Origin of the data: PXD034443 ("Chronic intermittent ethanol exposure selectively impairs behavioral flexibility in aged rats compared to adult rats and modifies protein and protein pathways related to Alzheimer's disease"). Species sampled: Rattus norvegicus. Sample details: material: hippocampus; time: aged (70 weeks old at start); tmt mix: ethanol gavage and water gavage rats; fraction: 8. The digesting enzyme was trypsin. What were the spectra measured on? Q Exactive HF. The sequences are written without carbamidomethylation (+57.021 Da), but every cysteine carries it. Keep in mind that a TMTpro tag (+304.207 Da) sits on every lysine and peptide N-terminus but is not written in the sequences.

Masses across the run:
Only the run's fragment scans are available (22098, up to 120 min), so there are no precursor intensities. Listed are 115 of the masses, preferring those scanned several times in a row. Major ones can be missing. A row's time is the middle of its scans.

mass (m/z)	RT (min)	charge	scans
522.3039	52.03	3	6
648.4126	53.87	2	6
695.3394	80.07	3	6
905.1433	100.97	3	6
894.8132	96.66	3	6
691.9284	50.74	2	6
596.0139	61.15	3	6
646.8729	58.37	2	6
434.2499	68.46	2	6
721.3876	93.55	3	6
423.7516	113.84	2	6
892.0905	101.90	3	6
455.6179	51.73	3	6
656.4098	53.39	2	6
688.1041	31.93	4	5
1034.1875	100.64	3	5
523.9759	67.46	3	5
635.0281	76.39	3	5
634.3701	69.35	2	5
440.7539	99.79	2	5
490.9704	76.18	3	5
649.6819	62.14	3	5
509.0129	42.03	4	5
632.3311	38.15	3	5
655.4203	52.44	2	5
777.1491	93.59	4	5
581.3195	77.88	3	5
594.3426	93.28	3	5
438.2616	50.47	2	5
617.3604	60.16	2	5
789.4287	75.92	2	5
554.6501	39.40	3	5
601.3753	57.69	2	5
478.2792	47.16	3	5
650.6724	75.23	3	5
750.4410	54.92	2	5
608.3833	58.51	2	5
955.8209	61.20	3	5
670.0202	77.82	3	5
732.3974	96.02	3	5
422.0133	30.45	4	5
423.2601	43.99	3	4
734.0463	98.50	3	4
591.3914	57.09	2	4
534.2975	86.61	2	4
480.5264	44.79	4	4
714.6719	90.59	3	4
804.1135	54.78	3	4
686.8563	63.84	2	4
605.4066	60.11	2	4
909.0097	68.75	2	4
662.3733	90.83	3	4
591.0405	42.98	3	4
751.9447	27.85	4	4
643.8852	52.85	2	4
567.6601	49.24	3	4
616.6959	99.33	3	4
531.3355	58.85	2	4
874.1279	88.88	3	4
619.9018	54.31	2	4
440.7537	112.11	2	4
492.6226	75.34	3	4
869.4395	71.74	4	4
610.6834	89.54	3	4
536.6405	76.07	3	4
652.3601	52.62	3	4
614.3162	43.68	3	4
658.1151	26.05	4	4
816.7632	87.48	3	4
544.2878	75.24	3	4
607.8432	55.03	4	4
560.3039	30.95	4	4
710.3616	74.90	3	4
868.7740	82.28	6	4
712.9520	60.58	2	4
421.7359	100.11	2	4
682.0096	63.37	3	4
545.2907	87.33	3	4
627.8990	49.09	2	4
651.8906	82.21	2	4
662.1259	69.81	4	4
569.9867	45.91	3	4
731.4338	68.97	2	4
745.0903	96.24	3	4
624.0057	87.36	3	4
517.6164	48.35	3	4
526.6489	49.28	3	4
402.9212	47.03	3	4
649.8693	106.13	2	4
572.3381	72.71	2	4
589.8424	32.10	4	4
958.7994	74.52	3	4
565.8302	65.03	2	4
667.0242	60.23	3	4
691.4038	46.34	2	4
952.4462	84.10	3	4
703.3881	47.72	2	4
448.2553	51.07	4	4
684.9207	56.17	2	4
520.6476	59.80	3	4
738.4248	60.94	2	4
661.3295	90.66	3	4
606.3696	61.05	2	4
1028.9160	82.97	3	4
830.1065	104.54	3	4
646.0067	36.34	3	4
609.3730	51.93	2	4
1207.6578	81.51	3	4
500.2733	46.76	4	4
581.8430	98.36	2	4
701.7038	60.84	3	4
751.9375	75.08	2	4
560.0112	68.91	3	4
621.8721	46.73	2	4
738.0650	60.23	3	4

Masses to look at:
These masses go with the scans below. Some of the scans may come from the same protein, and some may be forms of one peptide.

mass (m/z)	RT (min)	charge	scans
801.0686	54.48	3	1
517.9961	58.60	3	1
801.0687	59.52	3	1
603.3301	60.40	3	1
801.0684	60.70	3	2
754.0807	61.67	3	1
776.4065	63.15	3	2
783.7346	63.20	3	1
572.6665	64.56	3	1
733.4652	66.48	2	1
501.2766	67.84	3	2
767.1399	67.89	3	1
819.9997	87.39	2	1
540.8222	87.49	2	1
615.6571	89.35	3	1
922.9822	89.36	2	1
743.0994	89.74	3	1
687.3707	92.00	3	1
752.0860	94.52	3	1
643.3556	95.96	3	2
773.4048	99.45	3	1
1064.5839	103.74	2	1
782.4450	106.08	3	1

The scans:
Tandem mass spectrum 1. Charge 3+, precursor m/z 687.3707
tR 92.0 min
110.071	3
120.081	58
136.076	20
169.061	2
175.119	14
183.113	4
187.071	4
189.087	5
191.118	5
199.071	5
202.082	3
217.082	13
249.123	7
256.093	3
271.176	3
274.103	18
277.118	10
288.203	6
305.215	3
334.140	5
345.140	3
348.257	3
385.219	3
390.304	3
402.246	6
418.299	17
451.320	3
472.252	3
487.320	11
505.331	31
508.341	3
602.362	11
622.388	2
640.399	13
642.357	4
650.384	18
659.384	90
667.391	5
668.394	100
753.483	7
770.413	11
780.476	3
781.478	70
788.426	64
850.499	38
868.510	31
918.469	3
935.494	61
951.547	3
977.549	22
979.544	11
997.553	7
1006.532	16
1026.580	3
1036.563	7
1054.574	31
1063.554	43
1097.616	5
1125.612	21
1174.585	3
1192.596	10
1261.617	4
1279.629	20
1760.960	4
Identified fragments:
m/z 175.119: y1
m/z 288.203: y2
m/z 402.246: y3
m/z 602.362: y5
m/z 659.384: y6
m/z 788.426: y7
m/z 935.494: y8
m/z 1006.532: y9
m/z 1063.554: y10
m/z 1192.596: y11
m/z 1279.629: y12
m/z 418.299: b1
m/z 505.331: b2
m/z 668.394: b3
m/z 781.478: b4
m/z 868.510: b5
m/z 997.553: b6
m/z 1054.574: b7
m/z 1125.612: b8
m/z 271.176: y2-NH3
m/z 385.219: y3-NH3
m/z 472.252: y4-NH3
m/z 642.357: y6-NH3
m/z 770.413: y7-H2O
m/z 918.469: y8-NH3
m/z 1174.585: y11-H2O
m/z 1261.617: y12-H2O
m/z 487.320: b2-H2O
m/z 650.384: b3-H2O
m/z 850.499: b5-H2O
m/z 979.544: b6-H2O
m/z 1036.563: b7-H2O
m/z 390.304: a1
m/z 640.399: a3
m/z 753.483: a4
m/z 1026.580: a7
m/z 1097.616: a8
m/z 169.061: int EG-H2O
m/z 187.071: int EG
m/z 189.087: int SE-CO
m/z 199.071: int SE-H2O
m/z 202.082: int SN
m/z 217.082: int SE
m/z 249.123: int FE-CO
m/z 256.093: int SEG-H2O
m/z 274.103: int SEG
m/z 277.118: int FE
m/z 334.140: int FEG
m/z 345.140: int SEGA
m/z 120.081: imm(F)
m/z 136.076: imm(Y)
m/z 305.215: whole tag
Top candidate: LSYISEGAFEGLSNLR (firm)

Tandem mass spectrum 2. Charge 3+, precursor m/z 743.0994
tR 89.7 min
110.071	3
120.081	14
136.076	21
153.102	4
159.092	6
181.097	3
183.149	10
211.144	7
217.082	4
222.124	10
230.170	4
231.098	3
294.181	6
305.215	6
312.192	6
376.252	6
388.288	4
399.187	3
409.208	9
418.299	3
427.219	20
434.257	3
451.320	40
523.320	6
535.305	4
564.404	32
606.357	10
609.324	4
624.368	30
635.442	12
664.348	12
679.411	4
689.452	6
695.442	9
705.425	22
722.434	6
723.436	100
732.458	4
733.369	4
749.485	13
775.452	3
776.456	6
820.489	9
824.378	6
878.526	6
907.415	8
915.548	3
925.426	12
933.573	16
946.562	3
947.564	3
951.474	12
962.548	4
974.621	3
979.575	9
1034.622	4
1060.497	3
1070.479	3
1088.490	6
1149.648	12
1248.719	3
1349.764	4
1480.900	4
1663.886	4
Identified fragments:
m/z 451.320: y1
m/z 564.404: y2
m/z 635.442: y3
m/z 749.485: y4
m/z 878.526: y5
m/z 979.575: y6
m/z 376.252: b1
m/z 523.320: b2
m/z 624.368: b3
m/z 723.436: b4
m/z 820.489: b5
m/z 933.573: b6
m/z 1034.622: b7
m/z 1149.648: b8
m/z 1248.719: b9
m/z 1349.764: b10
m/z 1663.886: b13
m/z 732.458: y4-NH3
m/z 962.548: y6-NH3
m/z 606.357: b3-H2O
m/z 705.425: b4-H2O
m/z 695.442: a4
m/z 183.149: int PI-CO
m/z 211.144: int PI
m/z 217.082: int TD
m/z 231.098: int TE
m/z 294.181: int PIT-H2O
m/z 312.192: int PIT
m/z 427.219: int PITD
m/z 120.081: imm(F)
m/z 305.215: whole tag
Top candidate: AFTVPITDVTENALK (firm)

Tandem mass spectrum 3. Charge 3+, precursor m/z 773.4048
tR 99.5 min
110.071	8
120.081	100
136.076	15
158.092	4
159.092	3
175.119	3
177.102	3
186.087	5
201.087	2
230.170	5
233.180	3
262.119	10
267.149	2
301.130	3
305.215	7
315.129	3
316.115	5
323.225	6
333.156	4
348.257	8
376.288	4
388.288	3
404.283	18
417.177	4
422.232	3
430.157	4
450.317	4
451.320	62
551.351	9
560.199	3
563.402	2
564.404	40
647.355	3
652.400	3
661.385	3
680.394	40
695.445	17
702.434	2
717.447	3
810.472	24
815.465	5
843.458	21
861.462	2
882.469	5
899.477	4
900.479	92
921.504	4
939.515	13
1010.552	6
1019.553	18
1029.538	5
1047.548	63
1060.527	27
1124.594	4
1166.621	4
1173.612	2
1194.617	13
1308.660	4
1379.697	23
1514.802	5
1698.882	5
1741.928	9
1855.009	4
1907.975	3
Identified fragments:
m/z 451.320: y1
m/z 564.404: y2
m/z 695.445: y3
m/z 810.472: y4
m/z 939.515: y5
m/z 1010.552: y6
m/z 1124.594: y7
m/z 404.283: b1
m/z 551.351: b2
m/z 680.394: b3
m/z 843.458: b4
m/z 900.479: b5
m/z 1047.548: b6
m/z 1194.617: b7
m/z 1308.660: b8
m/z 1379.697: b9
m/z 921.504: y5-H2O
m/z 882.469: b5-H2O
m/z 1029.538: b6-H2O
m/z 376.288: a1
m/z 652.400: a3
m/z 815.465: a4
m/z 1019.553: a6
m/z 1166.621: a7
m/z 158.092: int NA-CO
m/z 186.087: int NA
m/z 201.087: int AE
m/z 262.119: int FN
m/z 315.129: int NAE
m/z 316.115: int AED
m/z 333.156: int FNA
m/z 430.157: int NAED
m/z 120.081: imm(F)
m/z 136.076: imm(Y)
m/z 305.215: whole tag
Top candidate: VFEYGFFNAEDMLK (firm)

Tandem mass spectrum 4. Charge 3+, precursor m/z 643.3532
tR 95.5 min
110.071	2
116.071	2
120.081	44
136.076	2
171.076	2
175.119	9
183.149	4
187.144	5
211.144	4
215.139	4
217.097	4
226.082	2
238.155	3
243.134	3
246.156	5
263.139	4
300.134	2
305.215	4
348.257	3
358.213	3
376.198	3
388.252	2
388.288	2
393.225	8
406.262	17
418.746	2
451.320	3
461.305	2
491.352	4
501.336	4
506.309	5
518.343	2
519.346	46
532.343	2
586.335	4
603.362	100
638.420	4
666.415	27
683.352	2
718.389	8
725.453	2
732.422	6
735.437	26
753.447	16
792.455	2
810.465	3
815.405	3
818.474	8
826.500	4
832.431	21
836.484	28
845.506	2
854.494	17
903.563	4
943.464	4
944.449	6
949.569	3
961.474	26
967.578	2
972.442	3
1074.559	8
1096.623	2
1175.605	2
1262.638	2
Identified fragments:
m/z 175.119: y1
m/z 246.156: y2
m/z 393.225: y3
m/z 506.309: y4
m/z 603.362: y5
m/z 718.389: y6
m/z 832.431: y7
m/z 961.474: y8
m/z 1074.559: y9
m/z 1175.605: y10
m/z 1262.638: y11
m/z 406.262: b1
m/z 519.346: b2
m/z 666.415: b3
m/z 753.447: b4
m/z 854.494: b5
m/z 967.578: b6
m/z 1096.623: b7
m/z 376.198: y3-NH3
m/z 586.335: y5-NH3
m/z 815.405: y7-NH3
m/z 943.464: y8-H2O
m/z 944.449: y8-NH3
m/z 501.336: b2-H2O
m/z 735.437: b4-H2O
m/z 836.484: b5-H2O
m/z 949.569: b6-H2O
m/z 491.352: a2
m/z 638.420: a3
m/z 725.453: a4
m/z 826.500: a5
m/z 183.149: int PL-CO
m/z 187.144: int TL-CO
m/z 211.144: int PL
m/z 215.139: int TL
m/z 243.134: int LE
m/z 358.213: int PLF
m/z 120.081: imm(F)
m/z 305.215: whole tag
Top candidate: TIFSTLENDPLFAR (firm)

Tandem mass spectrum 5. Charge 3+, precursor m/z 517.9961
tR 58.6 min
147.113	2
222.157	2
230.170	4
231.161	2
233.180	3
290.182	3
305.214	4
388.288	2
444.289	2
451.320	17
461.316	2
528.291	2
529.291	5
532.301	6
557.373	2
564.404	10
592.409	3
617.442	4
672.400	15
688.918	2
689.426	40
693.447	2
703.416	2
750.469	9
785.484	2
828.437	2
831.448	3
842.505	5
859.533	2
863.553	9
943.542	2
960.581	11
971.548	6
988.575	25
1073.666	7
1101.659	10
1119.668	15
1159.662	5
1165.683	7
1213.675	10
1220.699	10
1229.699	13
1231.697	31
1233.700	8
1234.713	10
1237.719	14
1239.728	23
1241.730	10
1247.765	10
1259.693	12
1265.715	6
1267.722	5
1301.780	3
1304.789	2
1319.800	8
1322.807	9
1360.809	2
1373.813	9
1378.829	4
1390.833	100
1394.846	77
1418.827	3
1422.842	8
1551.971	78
Identified fragments:
m/z 451.320: y1
m/z 564.404: y2
m/z 693.447: y3
m/z 750.469: y4
m/z 863.553: y5
m/z 461.316: b1
m/z 231.161: b1 2+
m/z 689.426: b3
m/z 859.533: b5
m/z 988.575: b6
m/z 1101.659: b7
m/z 557.373: b2-NH3
m/z 672.400: b3-NH3
m/z 785.484: b4-NH3
m/z 842.505: b5-NH3
m/z 971.548: b6-NH3
m/z 960.581: a6
m/z 1073.666: a7
m/z 1551.971: precursor
m/z 305.214: whole tag
Top candidate: RLDLGELK (firm)

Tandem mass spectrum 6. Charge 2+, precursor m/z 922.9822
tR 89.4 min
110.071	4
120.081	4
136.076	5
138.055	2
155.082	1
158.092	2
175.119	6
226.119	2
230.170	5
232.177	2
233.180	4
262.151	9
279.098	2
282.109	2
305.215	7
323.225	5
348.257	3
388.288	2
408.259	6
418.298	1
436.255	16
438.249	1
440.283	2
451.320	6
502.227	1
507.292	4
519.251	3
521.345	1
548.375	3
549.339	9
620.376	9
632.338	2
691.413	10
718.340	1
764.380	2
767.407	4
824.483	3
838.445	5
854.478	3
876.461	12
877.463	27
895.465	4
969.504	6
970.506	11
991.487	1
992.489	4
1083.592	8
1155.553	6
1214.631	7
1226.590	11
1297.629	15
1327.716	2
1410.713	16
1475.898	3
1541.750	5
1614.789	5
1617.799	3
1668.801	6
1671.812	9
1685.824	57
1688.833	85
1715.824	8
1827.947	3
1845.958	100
Identified fragments:
m/z 175.119: y1
m/z 262.151: y2
m/z 519.251: y4
m/z 632.338: y5
m/z 876.461: y7
m/z 991.487: y8
m/z 436.255: b1
m/z 549.339: b2
m/z 620.376: b3
m/z 691.413: b4
m/z 854.478: b5
m/z 969.504: b6
m/z 158.092: y1-NH3
m/z 502.227: y4-NH3
m/z 408.259: a1
m/z 521.345: a2
m/z 136.076: imm(Y)
m/z 305.215: whole tag
Top candidate: MLAAYDLMIQESR (firm)

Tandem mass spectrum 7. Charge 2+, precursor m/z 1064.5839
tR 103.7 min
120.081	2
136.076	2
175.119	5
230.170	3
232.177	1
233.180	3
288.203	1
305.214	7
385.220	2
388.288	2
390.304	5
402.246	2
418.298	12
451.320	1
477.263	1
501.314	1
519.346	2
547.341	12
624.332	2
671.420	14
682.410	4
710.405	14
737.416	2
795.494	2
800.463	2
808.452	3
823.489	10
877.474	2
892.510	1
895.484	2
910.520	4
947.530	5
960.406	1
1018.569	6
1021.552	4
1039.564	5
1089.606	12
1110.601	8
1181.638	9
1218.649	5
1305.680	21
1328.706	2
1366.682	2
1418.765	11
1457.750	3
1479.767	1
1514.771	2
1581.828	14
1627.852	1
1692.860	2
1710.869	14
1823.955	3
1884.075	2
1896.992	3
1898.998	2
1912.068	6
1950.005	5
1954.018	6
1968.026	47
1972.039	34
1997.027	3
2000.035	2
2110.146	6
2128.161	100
Identified fragments:
m/z 175.119: y1
m/z 288.203: y2
m/z 402.246: y3
m/z 501.314: y4
m/z 671.420: y6
m/z 800.463: y7
m/z 947.530: y8
m/z 1018.569: y9
m/z 1089.606: y10
m/z 1218.649: y11
m/z 1305.680: y12
m/z 1418.765: y13
m/z 1581.828: y14
m/z 1710.869: y15
m/z 418.298: b1
m/z 547.341: b2
m/z 710.405: b3
m/z 823.489: b4
m/z 910.520: b5
m/z 1039.564: b6
m/z 1110.601: b7
m/z 1181.638: b8
m/z 1328.706: b9
m/z 1457.750: b10
m/z 1514.771: b11
m/z 1627.852: b12
m/z 385.220: y3-NH3
m/z 1692.860: y15-H2O
m/z 892.510: b5-H2O
m/z 1021.552: b6-H2O
m/z 390.304: a1
m/z 519.346: a2
m/z 682.410: a3
m/z 795.494: a4
m/z 2128.161: precursor
m/z 120.081: imm(F)
m/z 136.076: imm(Y)
m/z 305.214: whole tag
Top candidate: LEYISEAAFEGLVNLR (firm)

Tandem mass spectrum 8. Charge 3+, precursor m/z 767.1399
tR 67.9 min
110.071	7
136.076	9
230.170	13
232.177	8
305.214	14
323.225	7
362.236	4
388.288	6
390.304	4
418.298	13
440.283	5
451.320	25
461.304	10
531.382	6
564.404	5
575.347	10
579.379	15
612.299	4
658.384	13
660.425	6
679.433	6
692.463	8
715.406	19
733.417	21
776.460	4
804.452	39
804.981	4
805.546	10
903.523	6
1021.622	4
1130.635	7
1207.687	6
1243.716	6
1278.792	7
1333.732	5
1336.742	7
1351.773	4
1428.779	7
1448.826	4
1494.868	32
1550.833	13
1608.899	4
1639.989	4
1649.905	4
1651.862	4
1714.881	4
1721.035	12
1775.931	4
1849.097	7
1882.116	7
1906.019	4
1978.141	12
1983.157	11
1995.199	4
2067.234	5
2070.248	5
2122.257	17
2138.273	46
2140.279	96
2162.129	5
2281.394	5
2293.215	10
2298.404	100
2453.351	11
Identified fragments:
m/z 451.320: y1
m/z 579.379: y2
m/z 692.463: y3
m/z 805.546: y4
m/z 1021.622: y6
m/z 1207.687: y8
m/z 1639.989: y9
m/z 1882.116: y11
m/z 418.298: b1
m/z 531.382: b2
m/z 660.425: b3
m/z 1278.792: b6
m/z 1494.868: b8
m/z 1721.035: b10
m/z 1849.097: b11
m/z 390.304: a1
m/z 305.214: whole tag
Top candidate: LIEKGETDLIQK (firm)

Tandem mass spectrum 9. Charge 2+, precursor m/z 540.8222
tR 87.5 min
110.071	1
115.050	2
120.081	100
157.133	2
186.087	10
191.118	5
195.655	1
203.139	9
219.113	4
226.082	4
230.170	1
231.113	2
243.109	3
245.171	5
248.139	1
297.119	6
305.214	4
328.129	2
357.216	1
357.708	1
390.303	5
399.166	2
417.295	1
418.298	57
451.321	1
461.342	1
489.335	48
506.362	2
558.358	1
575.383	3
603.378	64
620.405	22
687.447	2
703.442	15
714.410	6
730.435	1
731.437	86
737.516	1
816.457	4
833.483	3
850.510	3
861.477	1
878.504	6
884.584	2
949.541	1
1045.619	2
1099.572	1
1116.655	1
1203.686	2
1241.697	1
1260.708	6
Identified fragments:
m/z 203.139: y2
m/z 418.298: b1
m/z 489.335: b2
m/z 603.378: b3
m/z 731.437: b4
m/z 878.504: b5
m/z 949.541: b6
m/z 714.410: b4-NH3
m/z 861.477: b5-NH3
m/z 390.303: a1
m/z 461.342: a2
m/z 575.383: a3
m/z 703.442: a4
m/z 850.510: a5
m/z 186.087: int AN
m/z 191.118: int FA-CO
m/z 219.113: int FA
m/z 243.109: int NQ
m/z 120.081: imm(F)
m/z 305.214: whole tag
Top candidate: LANQFAL (firm)

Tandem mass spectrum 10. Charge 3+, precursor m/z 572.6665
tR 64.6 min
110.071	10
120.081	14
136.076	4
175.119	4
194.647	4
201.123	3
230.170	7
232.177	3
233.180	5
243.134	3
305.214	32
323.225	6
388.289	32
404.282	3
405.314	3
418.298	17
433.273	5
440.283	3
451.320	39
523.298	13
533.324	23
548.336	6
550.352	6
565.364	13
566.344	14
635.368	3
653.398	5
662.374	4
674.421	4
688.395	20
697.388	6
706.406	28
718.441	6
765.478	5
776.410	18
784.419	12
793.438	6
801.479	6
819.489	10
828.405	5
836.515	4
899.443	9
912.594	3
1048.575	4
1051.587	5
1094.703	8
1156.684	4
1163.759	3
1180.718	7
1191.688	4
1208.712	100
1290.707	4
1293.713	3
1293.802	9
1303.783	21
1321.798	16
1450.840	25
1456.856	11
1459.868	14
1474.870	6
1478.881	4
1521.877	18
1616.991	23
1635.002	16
Identified fragments:
m/z 451.320: y1
m/z 566.344: y2
m/z 697.388: y3
m/z 784.419: y4
m/z 433.273: b1
m/z 706.406: b4
m/z 819.489: b5
m/z 548.336: y2-H2O
m/z 688.395: b4-H2O
m/z 801.479: b5-H2O
m/z 305.214: whole tag
Top candidate: QTATILSMDK (firm)

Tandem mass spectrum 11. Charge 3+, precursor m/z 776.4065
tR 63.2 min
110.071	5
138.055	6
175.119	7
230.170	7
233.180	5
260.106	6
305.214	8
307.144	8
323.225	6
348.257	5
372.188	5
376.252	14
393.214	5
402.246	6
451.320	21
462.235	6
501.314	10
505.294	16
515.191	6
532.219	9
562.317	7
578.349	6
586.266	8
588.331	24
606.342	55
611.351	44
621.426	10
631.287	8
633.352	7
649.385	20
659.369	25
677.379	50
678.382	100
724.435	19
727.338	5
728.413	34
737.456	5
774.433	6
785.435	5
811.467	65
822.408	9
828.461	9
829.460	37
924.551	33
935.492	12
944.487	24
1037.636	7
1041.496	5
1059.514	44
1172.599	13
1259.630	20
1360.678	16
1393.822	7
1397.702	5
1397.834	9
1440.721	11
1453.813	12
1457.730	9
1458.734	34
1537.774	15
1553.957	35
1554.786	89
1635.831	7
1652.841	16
Identified fragments:
m/z 175.119: y1
m/z 402.246: y3
m/z 501.314: y4
m/z 828.461: y7
m/z 376.252: b1
m/z 505.294: b2
m/z 606.342: b3
m/z 677.379: b4
m/z 774.433: b5
m/z 588.331: b3-H2O
m/z 659.369: b4-H2O
m/z 348.257: a1
m/z 578.349: a3
m/z 649.385: a4
m/z 393.214: int PPPT
m/z 305.214: whole tag
Top candidate: AETAPPPTSIDDTPEVLNR (firm)

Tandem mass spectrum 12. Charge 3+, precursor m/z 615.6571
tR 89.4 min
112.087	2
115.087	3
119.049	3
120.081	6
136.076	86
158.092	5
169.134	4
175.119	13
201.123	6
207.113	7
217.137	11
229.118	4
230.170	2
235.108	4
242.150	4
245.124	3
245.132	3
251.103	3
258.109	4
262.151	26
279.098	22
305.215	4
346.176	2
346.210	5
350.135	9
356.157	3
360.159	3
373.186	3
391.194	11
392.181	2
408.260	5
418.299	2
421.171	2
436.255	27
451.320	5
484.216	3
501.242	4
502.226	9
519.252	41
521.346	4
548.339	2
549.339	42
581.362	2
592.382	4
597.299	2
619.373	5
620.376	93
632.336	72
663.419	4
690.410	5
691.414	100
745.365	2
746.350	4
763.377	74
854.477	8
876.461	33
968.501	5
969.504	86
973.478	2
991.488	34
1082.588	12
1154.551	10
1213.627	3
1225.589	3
The same neutral mass as scan 6, at another charge and at about the same time. The peaks in common include scan 6's b5, b6, y1, y2, y4, y5, y7 and y8.
Identified fragments:
m/z 175.119: y1
m/z 262.151: y2
m/z 391.194: y3
m/z 519.252: y4
m/z 632.336: y5
m/z 763.377: y6
m/z 876.461: y7
m/z 991.488: y8
m/z 1154.551: y9
m/z 1225.589: y10
m/z 436.255: b1
m/z 549.339: b2
m/z 620.376: b3
m/z 691.414: b4
m/z 854.477: b5
m/z 969.504: b6
m/z 1082.588: b7
m/z 1213.627: b8
m/z 158.092: y1-NH3
m/z 245.124: y2-NH3
m/z 373.186: y3-H2O
m/z 501.242: y4-H2O
m/z 502.226: y4-NH3
m/z 745.365: y6-H2O
m/z 746.350: y6-NH3
m/z 973.478: y8-H2O
m/z 408.260: a1
m/z 521.346: a2
m/z 592.382: a3
m/z 663.419: a4
m/z 201.123: int DL-CO
m/z 207.113: int AY-CO
m/z 217.137: int LM-CO
m/z 229.118: int DL
m/z 235.108: int AY
m/z 242.150: int IQ
m/z 245.132: int LM
m/z 251.103: int YD-CO
m/z 258.109: int QE
m/z 279.098: int YD
m/z 350.135: int AYD
m/z 360.159: int DLM
m/z 392.181: int YDL
m/z 421.171: int AAYD
m/z 112.087: imm(R-NH3)
m/z 136.076: imm(Y)
m/z 305.215: whole tag
Top candidate: MLAAYDLMIQESR (firm)

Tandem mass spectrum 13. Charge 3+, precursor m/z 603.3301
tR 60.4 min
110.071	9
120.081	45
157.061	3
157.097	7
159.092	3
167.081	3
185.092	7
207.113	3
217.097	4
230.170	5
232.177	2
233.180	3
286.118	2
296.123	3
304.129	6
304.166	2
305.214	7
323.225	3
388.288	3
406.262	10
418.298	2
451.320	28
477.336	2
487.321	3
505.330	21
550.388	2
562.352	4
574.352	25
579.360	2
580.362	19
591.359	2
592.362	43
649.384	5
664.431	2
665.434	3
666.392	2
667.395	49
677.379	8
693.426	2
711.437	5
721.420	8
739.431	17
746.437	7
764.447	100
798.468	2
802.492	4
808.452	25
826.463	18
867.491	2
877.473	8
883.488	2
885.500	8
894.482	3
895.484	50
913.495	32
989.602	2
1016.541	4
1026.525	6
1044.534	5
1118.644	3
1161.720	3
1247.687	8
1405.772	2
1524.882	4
Identified fragments:
m/z 451.320: y1
m/z 580.362: y2
m/z 667.395: y3
m/z 764.447: y4
m/z 895.484: y5
m/z 406.262: b1
m/z 505.330: b2
m/z 592.362: b3
m/z 739.431: b4
m/z 826.463: b5
m/z 913.495: b6
m/z 1044.534: b7
m/z 562.352: y2-H2O
m/z 649.384: y3-H2O
m/z 746.437: y4-H2O
m/z 877.473: y5-H2O
m/z 487.321: b2-H2O
m/z 574.352: b3-H2O
m/z 721.420: b4-H2O
m/z 808.452: b5-H2O
m/z 1026.525: b7-H2O
m/z 477.336: a2
m/z 711.437: a4
m/z 798.468: a5
m/z 885.500: a6
m/z 1016.541: a7
m/z 157.097: int PS-CO
m/z 167.081: int PS-H2O
m/z 185.092: int PS
m/z 120.081: imm(F)
m/z 305.214: whole tag
Top candidate: TVSFSSMPSEK (firm)

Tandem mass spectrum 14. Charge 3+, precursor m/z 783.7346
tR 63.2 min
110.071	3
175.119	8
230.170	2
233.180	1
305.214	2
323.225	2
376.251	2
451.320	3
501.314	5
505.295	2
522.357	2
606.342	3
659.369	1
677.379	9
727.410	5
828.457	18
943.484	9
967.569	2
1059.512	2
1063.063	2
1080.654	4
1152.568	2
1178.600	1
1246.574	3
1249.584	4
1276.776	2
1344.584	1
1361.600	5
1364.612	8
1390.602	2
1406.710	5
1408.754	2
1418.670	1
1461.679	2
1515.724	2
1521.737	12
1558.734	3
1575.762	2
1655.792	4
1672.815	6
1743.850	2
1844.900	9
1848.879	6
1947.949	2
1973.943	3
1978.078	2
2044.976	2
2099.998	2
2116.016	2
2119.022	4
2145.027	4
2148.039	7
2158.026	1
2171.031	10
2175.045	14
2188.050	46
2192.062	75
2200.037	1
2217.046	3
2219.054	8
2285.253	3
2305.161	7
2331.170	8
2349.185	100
Relative to scan 11, this peptide measures about 21.98 Da heavier. The peaks in common include scan 11's b1, b2, b3, b4, y1, y4 and y7.
Identified fragments:
m/z 175.119: y1
m/z 501.314: y4
m/z 727.410: y6
m/z 828.457: y7
m/z 943.484: y8
m/z 1575.762: y14
m/z 1672.815: y15
m/z 1743.850: y16
m/z 1844.900: y17
m/z 1973.943: y18
m/z 376.251: b1
m/z 505.295: b2
m/z 606.342: b3
m/z 677.379: b4
m/z 1406.710: b11
m/z 1521.737: b12
m/z 1848.879: b15
m/z 1947.949: b16
m/z 1461.679: y13-NH3
m/z 1558.734: y14-NH3
m/z 1655.792: y15-NH3
m/z 659.369: b4-H2O
m/z 2349.185: precursor
m/z 305.214: whole tag
Top candidate: AETAPPPTSIDDTPEVLNR, carrying a sodium ion in place of a proton (+21.982 Da) at an undetermined site (good)

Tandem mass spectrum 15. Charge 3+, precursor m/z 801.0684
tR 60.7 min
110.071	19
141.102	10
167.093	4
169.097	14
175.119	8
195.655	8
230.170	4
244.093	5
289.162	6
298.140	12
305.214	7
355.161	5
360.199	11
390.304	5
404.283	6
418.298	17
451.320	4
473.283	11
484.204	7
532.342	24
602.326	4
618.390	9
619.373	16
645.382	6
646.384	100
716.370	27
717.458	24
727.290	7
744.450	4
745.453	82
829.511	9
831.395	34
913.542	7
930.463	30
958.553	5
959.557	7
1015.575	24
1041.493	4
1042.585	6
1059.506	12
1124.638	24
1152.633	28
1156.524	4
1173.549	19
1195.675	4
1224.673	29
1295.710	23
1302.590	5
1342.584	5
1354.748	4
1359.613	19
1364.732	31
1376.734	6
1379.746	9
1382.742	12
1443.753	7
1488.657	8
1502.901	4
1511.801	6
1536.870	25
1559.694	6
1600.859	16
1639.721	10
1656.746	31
Identified fragments:
m/z 175.119: y1
m/z 289.162: y2
m/z 360.199: y3
m/z 473.283: y4
m/z 602.326: y5
m/z 716.370: y6
m/z 831.395: y7
m/z 930.463: y8
m/z 1059.506: y9
m/z 1173.549: y10
m/z 1302.590: y11
m/z 1359.613: y12
m/z 1488.657: y13
m/z 1559.694: y14
m/z 1656.746: y15
m/z 418.298: b1
m/z 532.342: b2
m/z 646.384: b3
m/z 745.453: b4
m/z 913.542: b6
m/z 1042.585: b7
m/z 1041.493: y9-H2O
m/z 1156.524: y10-NH3
m/z 1342.584: y12-NH3
m/z 1639.721: y15-NH3
m/z 390.304: a1
m/z 618.390: a3
m/z 717.458: a4
m/z 141.102: int PA-CO
m/z 169.097: int PA
m/z 244.093: int EN
m/z 298.140: int PAE
m/z 355.161: int PAEG
m/z 484.204: int PAEGE
m/z 305.214: whole tag
Top candidate: INNVPAEGENEVN[Deamidated]NELANR (firm)

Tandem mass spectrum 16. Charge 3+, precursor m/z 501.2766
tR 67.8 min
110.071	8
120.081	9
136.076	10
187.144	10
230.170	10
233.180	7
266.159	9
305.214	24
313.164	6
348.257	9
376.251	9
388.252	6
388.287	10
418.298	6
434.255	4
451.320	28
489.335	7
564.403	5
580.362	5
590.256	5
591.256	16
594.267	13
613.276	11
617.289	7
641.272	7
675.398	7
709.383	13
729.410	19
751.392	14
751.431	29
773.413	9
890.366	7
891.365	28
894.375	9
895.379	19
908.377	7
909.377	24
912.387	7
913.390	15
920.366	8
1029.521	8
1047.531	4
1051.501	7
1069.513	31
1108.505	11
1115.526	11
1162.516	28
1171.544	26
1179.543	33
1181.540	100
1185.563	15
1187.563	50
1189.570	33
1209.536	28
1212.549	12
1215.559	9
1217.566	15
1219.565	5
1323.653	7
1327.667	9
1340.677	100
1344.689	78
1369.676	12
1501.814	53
Identified fragments:
m/z 451.320: y1
m/z 729.410: y3
m/z 376.251: b1
m/z 489.335: b2
m/z 773.413: b4
m/z 1051.501: b6
m/z 348.257: a1
m/z 1501.814: precursor
m/z 120.081: imm(F)
m/z 136.076: imm(Y)
m/z 305.214: whole tag
Top candidate: ALFDYDK + a sodium ion in place of a proton (+21.982 Da) (site open) (speculative)

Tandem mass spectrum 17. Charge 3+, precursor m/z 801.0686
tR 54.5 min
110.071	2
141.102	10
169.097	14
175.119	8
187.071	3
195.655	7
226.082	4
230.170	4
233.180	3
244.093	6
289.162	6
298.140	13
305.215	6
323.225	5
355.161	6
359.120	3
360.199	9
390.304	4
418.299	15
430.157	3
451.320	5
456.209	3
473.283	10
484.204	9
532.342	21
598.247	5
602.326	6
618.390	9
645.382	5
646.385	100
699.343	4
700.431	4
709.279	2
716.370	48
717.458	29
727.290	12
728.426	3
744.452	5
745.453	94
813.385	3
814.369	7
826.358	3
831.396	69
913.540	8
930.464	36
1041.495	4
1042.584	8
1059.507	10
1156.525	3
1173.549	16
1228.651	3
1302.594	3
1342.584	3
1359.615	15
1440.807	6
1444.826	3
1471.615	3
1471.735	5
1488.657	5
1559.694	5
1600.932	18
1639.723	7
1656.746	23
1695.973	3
The same precursor as scan 15, but 6 min earlier. Shared peaks include scan 15's y8, y9, y10, y11, y12, y13, y14 and y15.
Identified fragments:
m/z 175.119: y1
m/z 289.162: y2
m/z 360.199: y3
m/z 473.283: y4
m/z 602.326: y5
m/z 716.370: y6
m/z 831.396: y7
m/z 930.464: y8
m/z 1059.507: y9
m/z 1173.549: y10
m/z 1302.594: y11
m/z 1359.615: y12
m/z 1488.657: y13
m/z 1559.694: y14
m/z 1656.746: y15
m/z 418.299: b1
m/z 532.342: b2
m/z 646.385: b3
m/z 745.453: b4
m/z 913.540: b6
m/z 1042.584: b7
m/z 1228.651: b9
m/z 1471.735: b11
m/z 699.343: y6-NH3
m/z 813.385: y7-H2O
m/z 814.369: y7-NH3
m/z 1041.495: y9-H2O
m/z 1156.525: y10-NH3
m/z 1342.584: y12-NH3
m/z 1639.723: y15-NH3
m/z 728.426: b4-NH3
m/z 390.304: a1
m/z 618.390: a3
m/z 717.458: a4
m/z 141.102: int PA-CO
m/z 169.097: int PA
m/z 187.071: int EG
m/z 226.082: int EN-H2O
m/z 244.093: int EN
m/z 298.140: int PAE
m/z 355.161: int PAEG
m/z 359.120: int N[Deamidated]NE
m/z 430.157: int EGEN
m/z 484.204: int PAEGE
m/z 598.247: int PAEGEN
m/z 305.215: whole tag
Top candidate: INNVPAEGENEVN[Deamidated]NELANR (firm)

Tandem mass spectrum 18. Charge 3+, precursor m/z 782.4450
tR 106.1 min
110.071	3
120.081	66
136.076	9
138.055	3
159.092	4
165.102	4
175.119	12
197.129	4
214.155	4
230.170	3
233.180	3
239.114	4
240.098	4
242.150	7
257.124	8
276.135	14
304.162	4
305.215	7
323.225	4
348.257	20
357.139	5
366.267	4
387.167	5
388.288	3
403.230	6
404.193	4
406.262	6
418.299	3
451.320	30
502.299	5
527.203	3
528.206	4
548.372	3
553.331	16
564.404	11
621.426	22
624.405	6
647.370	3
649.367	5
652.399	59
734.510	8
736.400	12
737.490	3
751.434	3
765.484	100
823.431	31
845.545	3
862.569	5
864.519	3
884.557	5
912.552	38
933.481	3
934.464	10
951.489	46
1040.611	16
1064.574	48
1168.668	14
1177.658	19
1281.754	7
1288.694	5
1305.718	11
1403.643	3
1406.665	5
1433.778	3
Identified fragments:
m/z 175.119: y1
m/z 304.162: y2
m/z 403.230: y3
m/z 502.299: y4
m/z 649.367: y5
m/z 736.400: y6
m/z 823.431: y7
m/z 951.489: y8
m/z 1064.574: y9
m/z 1177.658: y10
m/z 1305.718: y11
m/z 1433.778: y12
m/z 406.262: b1
m/z 553.331: b2
m/z 652.399: b3
m/z 765.484: b4
m/z 912.552: b5
m/z 1040.611: b6
m/z 1168.668: b7
m/z 1281.754: b8
m/z 933.481: y8-H2O
m/z 934.464: y8-NH3
m/z 1288.694: y11-NH3
m/z 624.405: a3
m/z 737.490: a4
m/z 884.557: a5
m/z 214.155: int QL-CO
m/z 242.150: int QL
m/z 257.124: int QQ
m/z 276.135: int FQ
m/z 404.193: int FQQ
m/z 120.081: imm(F)
m/z 305.215: whole tag
Top candidate: TFVLFQQLIQSSFVVER (firm)

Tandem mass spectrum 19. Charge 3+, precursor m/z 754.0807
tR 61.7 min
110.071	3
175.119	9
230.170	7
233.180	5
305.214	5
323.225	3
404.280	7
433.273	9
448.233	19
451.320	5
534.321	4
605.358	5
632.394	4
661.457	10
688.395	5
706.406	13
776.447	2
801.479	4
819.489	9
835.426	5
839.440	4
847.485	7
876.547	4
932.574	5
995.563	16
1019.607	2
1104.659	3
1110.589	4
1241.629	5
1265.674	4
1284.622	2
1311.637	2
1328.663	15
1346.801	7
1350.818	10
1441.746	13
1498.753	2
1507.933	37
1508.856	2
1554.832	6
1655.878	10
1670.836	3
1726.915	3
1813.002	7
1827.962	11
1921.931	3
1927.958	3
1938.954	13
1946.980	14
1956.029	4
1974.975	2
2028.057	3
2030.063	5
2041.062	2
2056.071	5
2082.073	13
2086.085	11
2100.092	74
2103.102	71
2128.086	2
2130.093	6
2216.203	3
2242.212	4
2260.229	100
Relative to scan 10, this peptide measures about 544.24 Da heavier. Shared peaks include that scan's b1, b4 and b5. Moved by the same mass: that scan's y1 to 995.563 (y5 here), y2 to 1110.589 (y6 here), y3 to 1241.629 (y7 here), y4 to 1328.663 (y8 here).
Identified fragments:
m/z 175.119: y1
m/z 448.233: y3
m/z 995.563: y5
m/z 1110.589: y6
m/z 1241.629: y7
m/z 1328.663: y8
m/z 1441.746: y9
m/z 1554.832: y10
m/z 1655.878: y11
m/z 1726.915: y12
m/z 1827.962: y13
m/z 433.273: b1
m/z 534.321: b2
m/z 605.358: b3
m/z 706.406: b4
m/z 819.489: b5
m/z 932.574: b6
m/z 1019.607: b7
m/z 1265.674: b9
m/z 1813.002: b11
m/z 1311.637: y8-NH3
m/z 688.395: b4-H2O
m/z 801.479: b5-H2O
m/z 2260.229: precursor
m/z 305.214: whole tag
Top candidate: QTATILSMDKDCLR (firm)
Further peaks fit a co-eluting peptide: VLDSGAPIK, charge 2, m/z 754.47; its peaks: y1 451.320, b3 632.394, y3 661.457, b5 776.447, b6 847.485, y6 876.547, y8 1104.659

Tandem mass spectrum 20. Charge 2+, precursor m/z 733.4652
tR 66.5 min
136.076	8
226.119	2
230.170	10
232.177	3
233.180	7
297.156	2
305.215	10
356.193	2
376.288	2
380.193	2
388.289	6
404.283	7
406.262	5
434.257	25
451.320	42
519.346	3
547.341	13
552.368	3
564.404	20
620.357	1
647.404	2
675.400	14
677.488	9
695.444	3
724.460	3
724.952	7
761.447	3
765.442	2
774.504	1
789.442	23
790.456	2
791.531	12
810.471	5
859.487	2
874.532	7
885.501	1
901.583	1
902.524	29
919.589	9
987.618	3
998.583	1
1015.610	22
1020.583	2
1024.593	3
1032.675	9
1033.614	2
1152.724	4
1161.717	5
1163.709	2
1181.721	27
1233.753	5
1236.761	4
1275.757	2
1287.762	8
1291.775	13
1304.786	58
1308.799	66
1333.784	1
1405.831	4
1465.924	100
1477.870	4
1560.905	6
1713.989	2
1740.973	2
Identified fragments:
m/z 451.320: y1
m/z 564.404: y2
m/z 677.488: y3
m/z 791.531: y4
m/z 919.589: y5
m/z 1032.675: y6
m/z 434.257: b1
m/z 547.341: b2
m/z 675.400: b3
m/z 789.442: b4
m/z 902.524: b5
m/z 1015.610: b6
m/z 774.504: y4-NH3
m/z 885.501: b5-NH3
m/z 998.583: b6-NH3
m/z 406.262: a1
m/z 519.346: a2
m/z 647.404: a3
m/z 761.447: a4
m/z 874.532: a5
m/z 987.618: a6
m/z 724.460: precursor-H2O 2+
m/z 724.952: precursor-NH3 2+
m/z 1465.924: precursor
m/z 356.193: int IQN
m/z 305.215: whole tag
Top candidate: EIQNLIK (firm)

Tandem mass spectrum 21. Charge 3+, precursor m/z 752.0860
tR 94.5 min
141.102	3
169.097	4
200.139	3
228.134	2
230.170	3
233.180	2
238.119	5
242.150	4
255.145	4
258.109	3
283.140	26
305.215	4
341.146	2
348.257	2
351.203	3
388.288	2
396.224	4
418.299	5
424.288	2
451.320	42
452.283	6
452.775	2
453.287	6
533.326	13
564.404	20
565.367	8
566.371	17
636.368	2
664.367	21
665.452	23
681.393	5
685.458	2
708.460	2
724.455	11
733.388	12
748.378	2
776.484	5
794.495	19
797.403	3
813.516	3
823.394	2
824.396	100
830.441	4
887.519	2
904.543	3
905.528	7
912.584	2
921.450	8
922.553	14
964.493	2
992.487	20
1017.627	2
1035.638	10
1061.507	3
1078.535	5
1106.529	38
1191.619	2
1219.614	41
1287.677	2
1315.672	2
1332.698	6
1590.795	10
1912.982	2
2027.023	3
Identified fragments:
m/z 451.320: y1
m/z 564.404: y2
m/z 665.452: y3
m/z 794.495: y4
m/z 922.553: y5
m/z 1035.638: y6
m/z 418.299: b1
m/z 533.326: b2
m/z 664.367: b3
m/z 824.396: b4
m/z 921.450: b5
m/z 992.487: b6
m/z 1106.529: b7
m/z 1219.614: b8
m/z 1332.698: b9
m/z 776.484: y4-H2O
m/z 904.543: y5-H2O
m/z 905.528: y5-NH3
m/z 452.775: y5-H2O 2+
m/z 1017.627: y6-H2O
m/z 1315.672: b9-NH3
m/z 636.368: a3
m/z 964.493: a6
m/z 1078.535: a7
m/z 1191.619: a8
m/z 141.102: int PA-CO
m/z 169.097: int PA
m/z 200.139: int NI-CO
m/z 228.134: int NI
m/z 242.150: int LQ
m/z 258.109: int QE
m/z 283.140: int PAN
m/z 396.224: int PANI
m/z 305.215: whole tag
Top candidate: IDMCPANILQETLK (firm)

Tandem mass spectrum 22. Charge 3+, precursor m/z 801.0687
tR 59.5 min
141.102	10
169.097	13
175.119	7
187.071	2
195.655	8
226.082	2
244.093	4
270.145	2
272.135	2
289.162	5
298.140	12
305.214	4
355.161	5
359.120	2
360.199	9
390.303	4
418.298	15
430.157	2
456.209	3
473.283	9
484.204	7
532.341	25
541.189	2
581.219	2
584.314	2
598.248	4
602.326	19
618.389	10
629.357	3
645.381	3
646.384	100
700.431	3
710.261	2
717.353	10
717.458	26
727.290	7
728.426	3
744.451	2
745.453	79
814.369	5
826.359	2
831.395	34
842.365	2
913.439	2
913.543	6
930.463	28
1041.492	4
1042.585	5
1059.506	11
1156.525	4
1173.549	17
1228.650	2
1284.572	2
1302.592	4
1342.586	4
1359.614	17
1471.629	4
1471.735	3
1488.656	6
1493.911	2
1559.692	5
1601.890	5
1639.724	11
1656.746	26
Same precursor as scan 17, but 5 min later. A modification may sit on another residue here, which would move the fragments between the two sites. Recurring here: that scan's y8, y9, y10, y11, y12, y13, y14 and y15.
Identified fragments:
m/z 175.119: y1
m/z 289.162: y2
m/z 360.199: y3
m/z 473.283: y4
m/z 602.326: y5
m/z 717.353: y6
m/z 831.395: y7
m/z 930.463: y8
m/z 1059.506: y9
m/z 1173.549: y10
m/z 1302.592: y11
m/z 1359.614: y12
m/z 1488.656: y13
m/z 1559.692: y14
m/z 1656.746: y15
m/z 418.298: b1
m/z 532.341: b2
m/z 646.384: b3
m/z 745.453: b4
m/z 913.543: b6
m/z 1042.585: b7
m/z 1228.650: b9
m/z 1471.735: b11
m/z 272.135: y2-NH3
m/z 584.314: y5-H2O
m/z 814.369: y7-NH3
m/z 913.439: y8-NH3
m/z 1041.492: y9-H2O
m/z 1156.525: y10-NH3
m/z 1284.572: y11-H2O
m/z 1342.586: y12-NH3
m/z 1471.629: y13-NH3
m/z 1639.724: y15-NH3
m/z 629.357: b3-NH3
m/z 728.426: b4-NH3
m/z 390.303: a1
m/z 618.389: a3
m/z 717.458: a4
m/z 141.102: int PA-CO
m/z 169.097: int PA
m/z 187.071: int EG
m/z 226.082: int EN-H2O
m/z 244.093: int EN
m/z 298.140: int PAE
m/z 355.161: int PAEG
m/z 359.120: int NN[Deamidated]E
m/z 430.157: int EGEN
m/z 484.204: int PAEGE
m/z 598.248: int PAEGEN
m/z 305.214: whole tag
Top candidate: INNVPAEGENEVNN[Deamidated]ELANR (firm)

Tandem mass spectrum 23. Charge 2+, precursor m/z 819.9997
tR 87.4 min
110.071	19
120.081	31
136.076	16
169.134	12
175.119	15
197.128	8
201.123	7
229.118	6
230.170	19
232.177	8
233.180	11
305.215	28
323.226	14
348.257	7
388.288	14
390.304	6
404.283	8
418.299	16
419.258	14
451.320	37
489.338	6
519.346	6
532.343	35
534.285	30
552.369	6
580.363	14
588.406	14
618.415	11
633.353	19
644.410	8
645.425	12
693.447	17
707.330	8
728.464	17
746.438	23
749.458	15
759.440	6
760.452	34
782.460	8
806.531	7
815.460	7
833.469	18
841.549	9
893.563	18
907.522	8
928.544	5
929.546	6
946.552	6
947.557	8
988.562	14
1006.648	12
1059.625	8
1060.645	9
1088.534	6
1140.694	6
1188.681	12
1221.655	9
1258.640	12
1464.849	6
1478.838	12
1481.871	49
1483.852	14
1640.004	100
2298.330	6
Identified fragments:
m/z 451.320: y1
m/z 580.363: y2
m/z 693.447: y3
m/z 806.531: y4
m/z 893.563: y5
m/z 1006.648: y6
m/z 419.258: b1
m/z 534.285: b2
m/z 633.353: b3
m/z 746.438: b4
m/z 833.469: b5
m/z 946.552: b6
m/z 1188.681: b8
m/z 815.460: b5-H2O
m/z 928.544: b6-H2O
m/z 305.215: whole tag
m/z 929.546: b6-H2O isotope
Top candidate: NDVLSLLEK (firm)

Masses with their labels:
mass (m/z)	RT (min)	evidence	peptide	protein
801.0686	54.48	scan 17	INNVPAEGENEVN[Deamidated]NELANR	Cyrib
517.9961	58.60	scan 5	RLDLGELK	Lrrc4b (or a close relative)
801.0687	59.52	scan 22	INNVPAEGENEVNN[Deamidated]ELANR	Cyrib
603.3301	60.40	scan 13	TVSFSSMPSEK	Plcl1
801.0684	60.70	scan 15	INNVPAEGENEVN[Deamidated]NELANR	Cyrib
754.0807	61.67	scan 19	QTATILSMDKDCLR	Gtpbp1
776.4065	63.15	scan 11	AETAPPPTSIDDTPEVLNR	Cds2
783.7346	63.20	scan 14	AETAPPPTSIDDTPEVLNR plus a sodium ion in place of a proton (+21.982 Da), site not determined	Cds2
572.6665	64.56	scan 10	QTATILSMDK	Gtpbp1
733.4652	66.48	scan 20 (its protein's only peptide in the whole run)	EIQNLIK	Isoc1 (rests on one peptide)
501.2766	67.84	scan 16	ALFDYDK, carrying a sodium ion in place of a proton (+21.982 Da) at an undetermined site (only a guess)	Dlg4 (or a close relative), if the peptide is right
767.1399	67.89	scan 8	LIEKGETDLIQK	Lrpprc
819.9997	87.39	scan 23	NDVLSLLEK	Ywhaz
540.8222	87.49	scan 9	LANQFAL	Lrpprc
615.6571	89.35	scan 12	MLAAYDLMIQESR	Plcl1
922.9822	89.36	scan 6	MLAAYDLMIQESR	Plcl1
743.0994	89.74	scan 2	AFTVPITDVTENALK	Lrrc4b
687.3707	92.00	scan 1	LSYISEGAFEGLSNLR	a variant or close relative of Lrrc4b
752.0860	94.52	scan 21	IDMCPANILQETLK	Gtpbp1
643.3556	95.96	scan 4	TIFSTLENDPLFAR	Acox3
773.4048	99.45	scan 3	VFEYGFFNAEDMLK	Acox3
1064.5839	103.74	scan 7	LEYISEAAFEGLVNLR	Lrrc4b
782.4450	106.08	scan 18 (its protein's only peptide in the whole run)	TFVLFQQLIQSSFVVER	Stat1 (rests on one peptide)

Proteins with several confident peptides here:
- Scans 1, 2, 5 and 7: 4 peptides of Leucine-rich repeat-containing protein 4B (Lrrc4b, P0CC10) or of its close relatives.
- Scans 3 and 4: 2 peptides of Peroxisomal acyl-coenzyme A oxidase 3 (Acox3, Q63448). These scans cover residues 50-63 and 85-98 of its 700 residues.
- Scans 6, 12 and 13: 2 peptides of Inactive phospholipase C-like protein 1 (Plcl1, Q62688). These scans cover residues 94-104 and 968-980 of its 1096 residues.
- Scans 8 and 9: 2 peptides of Leucine-rich PPR motif-containing protein, mitochondrial (Lrpprc, Q5SGE0). These scans cover residues 864-875 and 1242-1248 of its 1392 residues.
- Scans 10, 19 and 21: 3 peptides of GTP-binding protein 1 (Gtpbp1, D2XV59). These scans cover residues 310-323 and 520-533 of its 669 residues.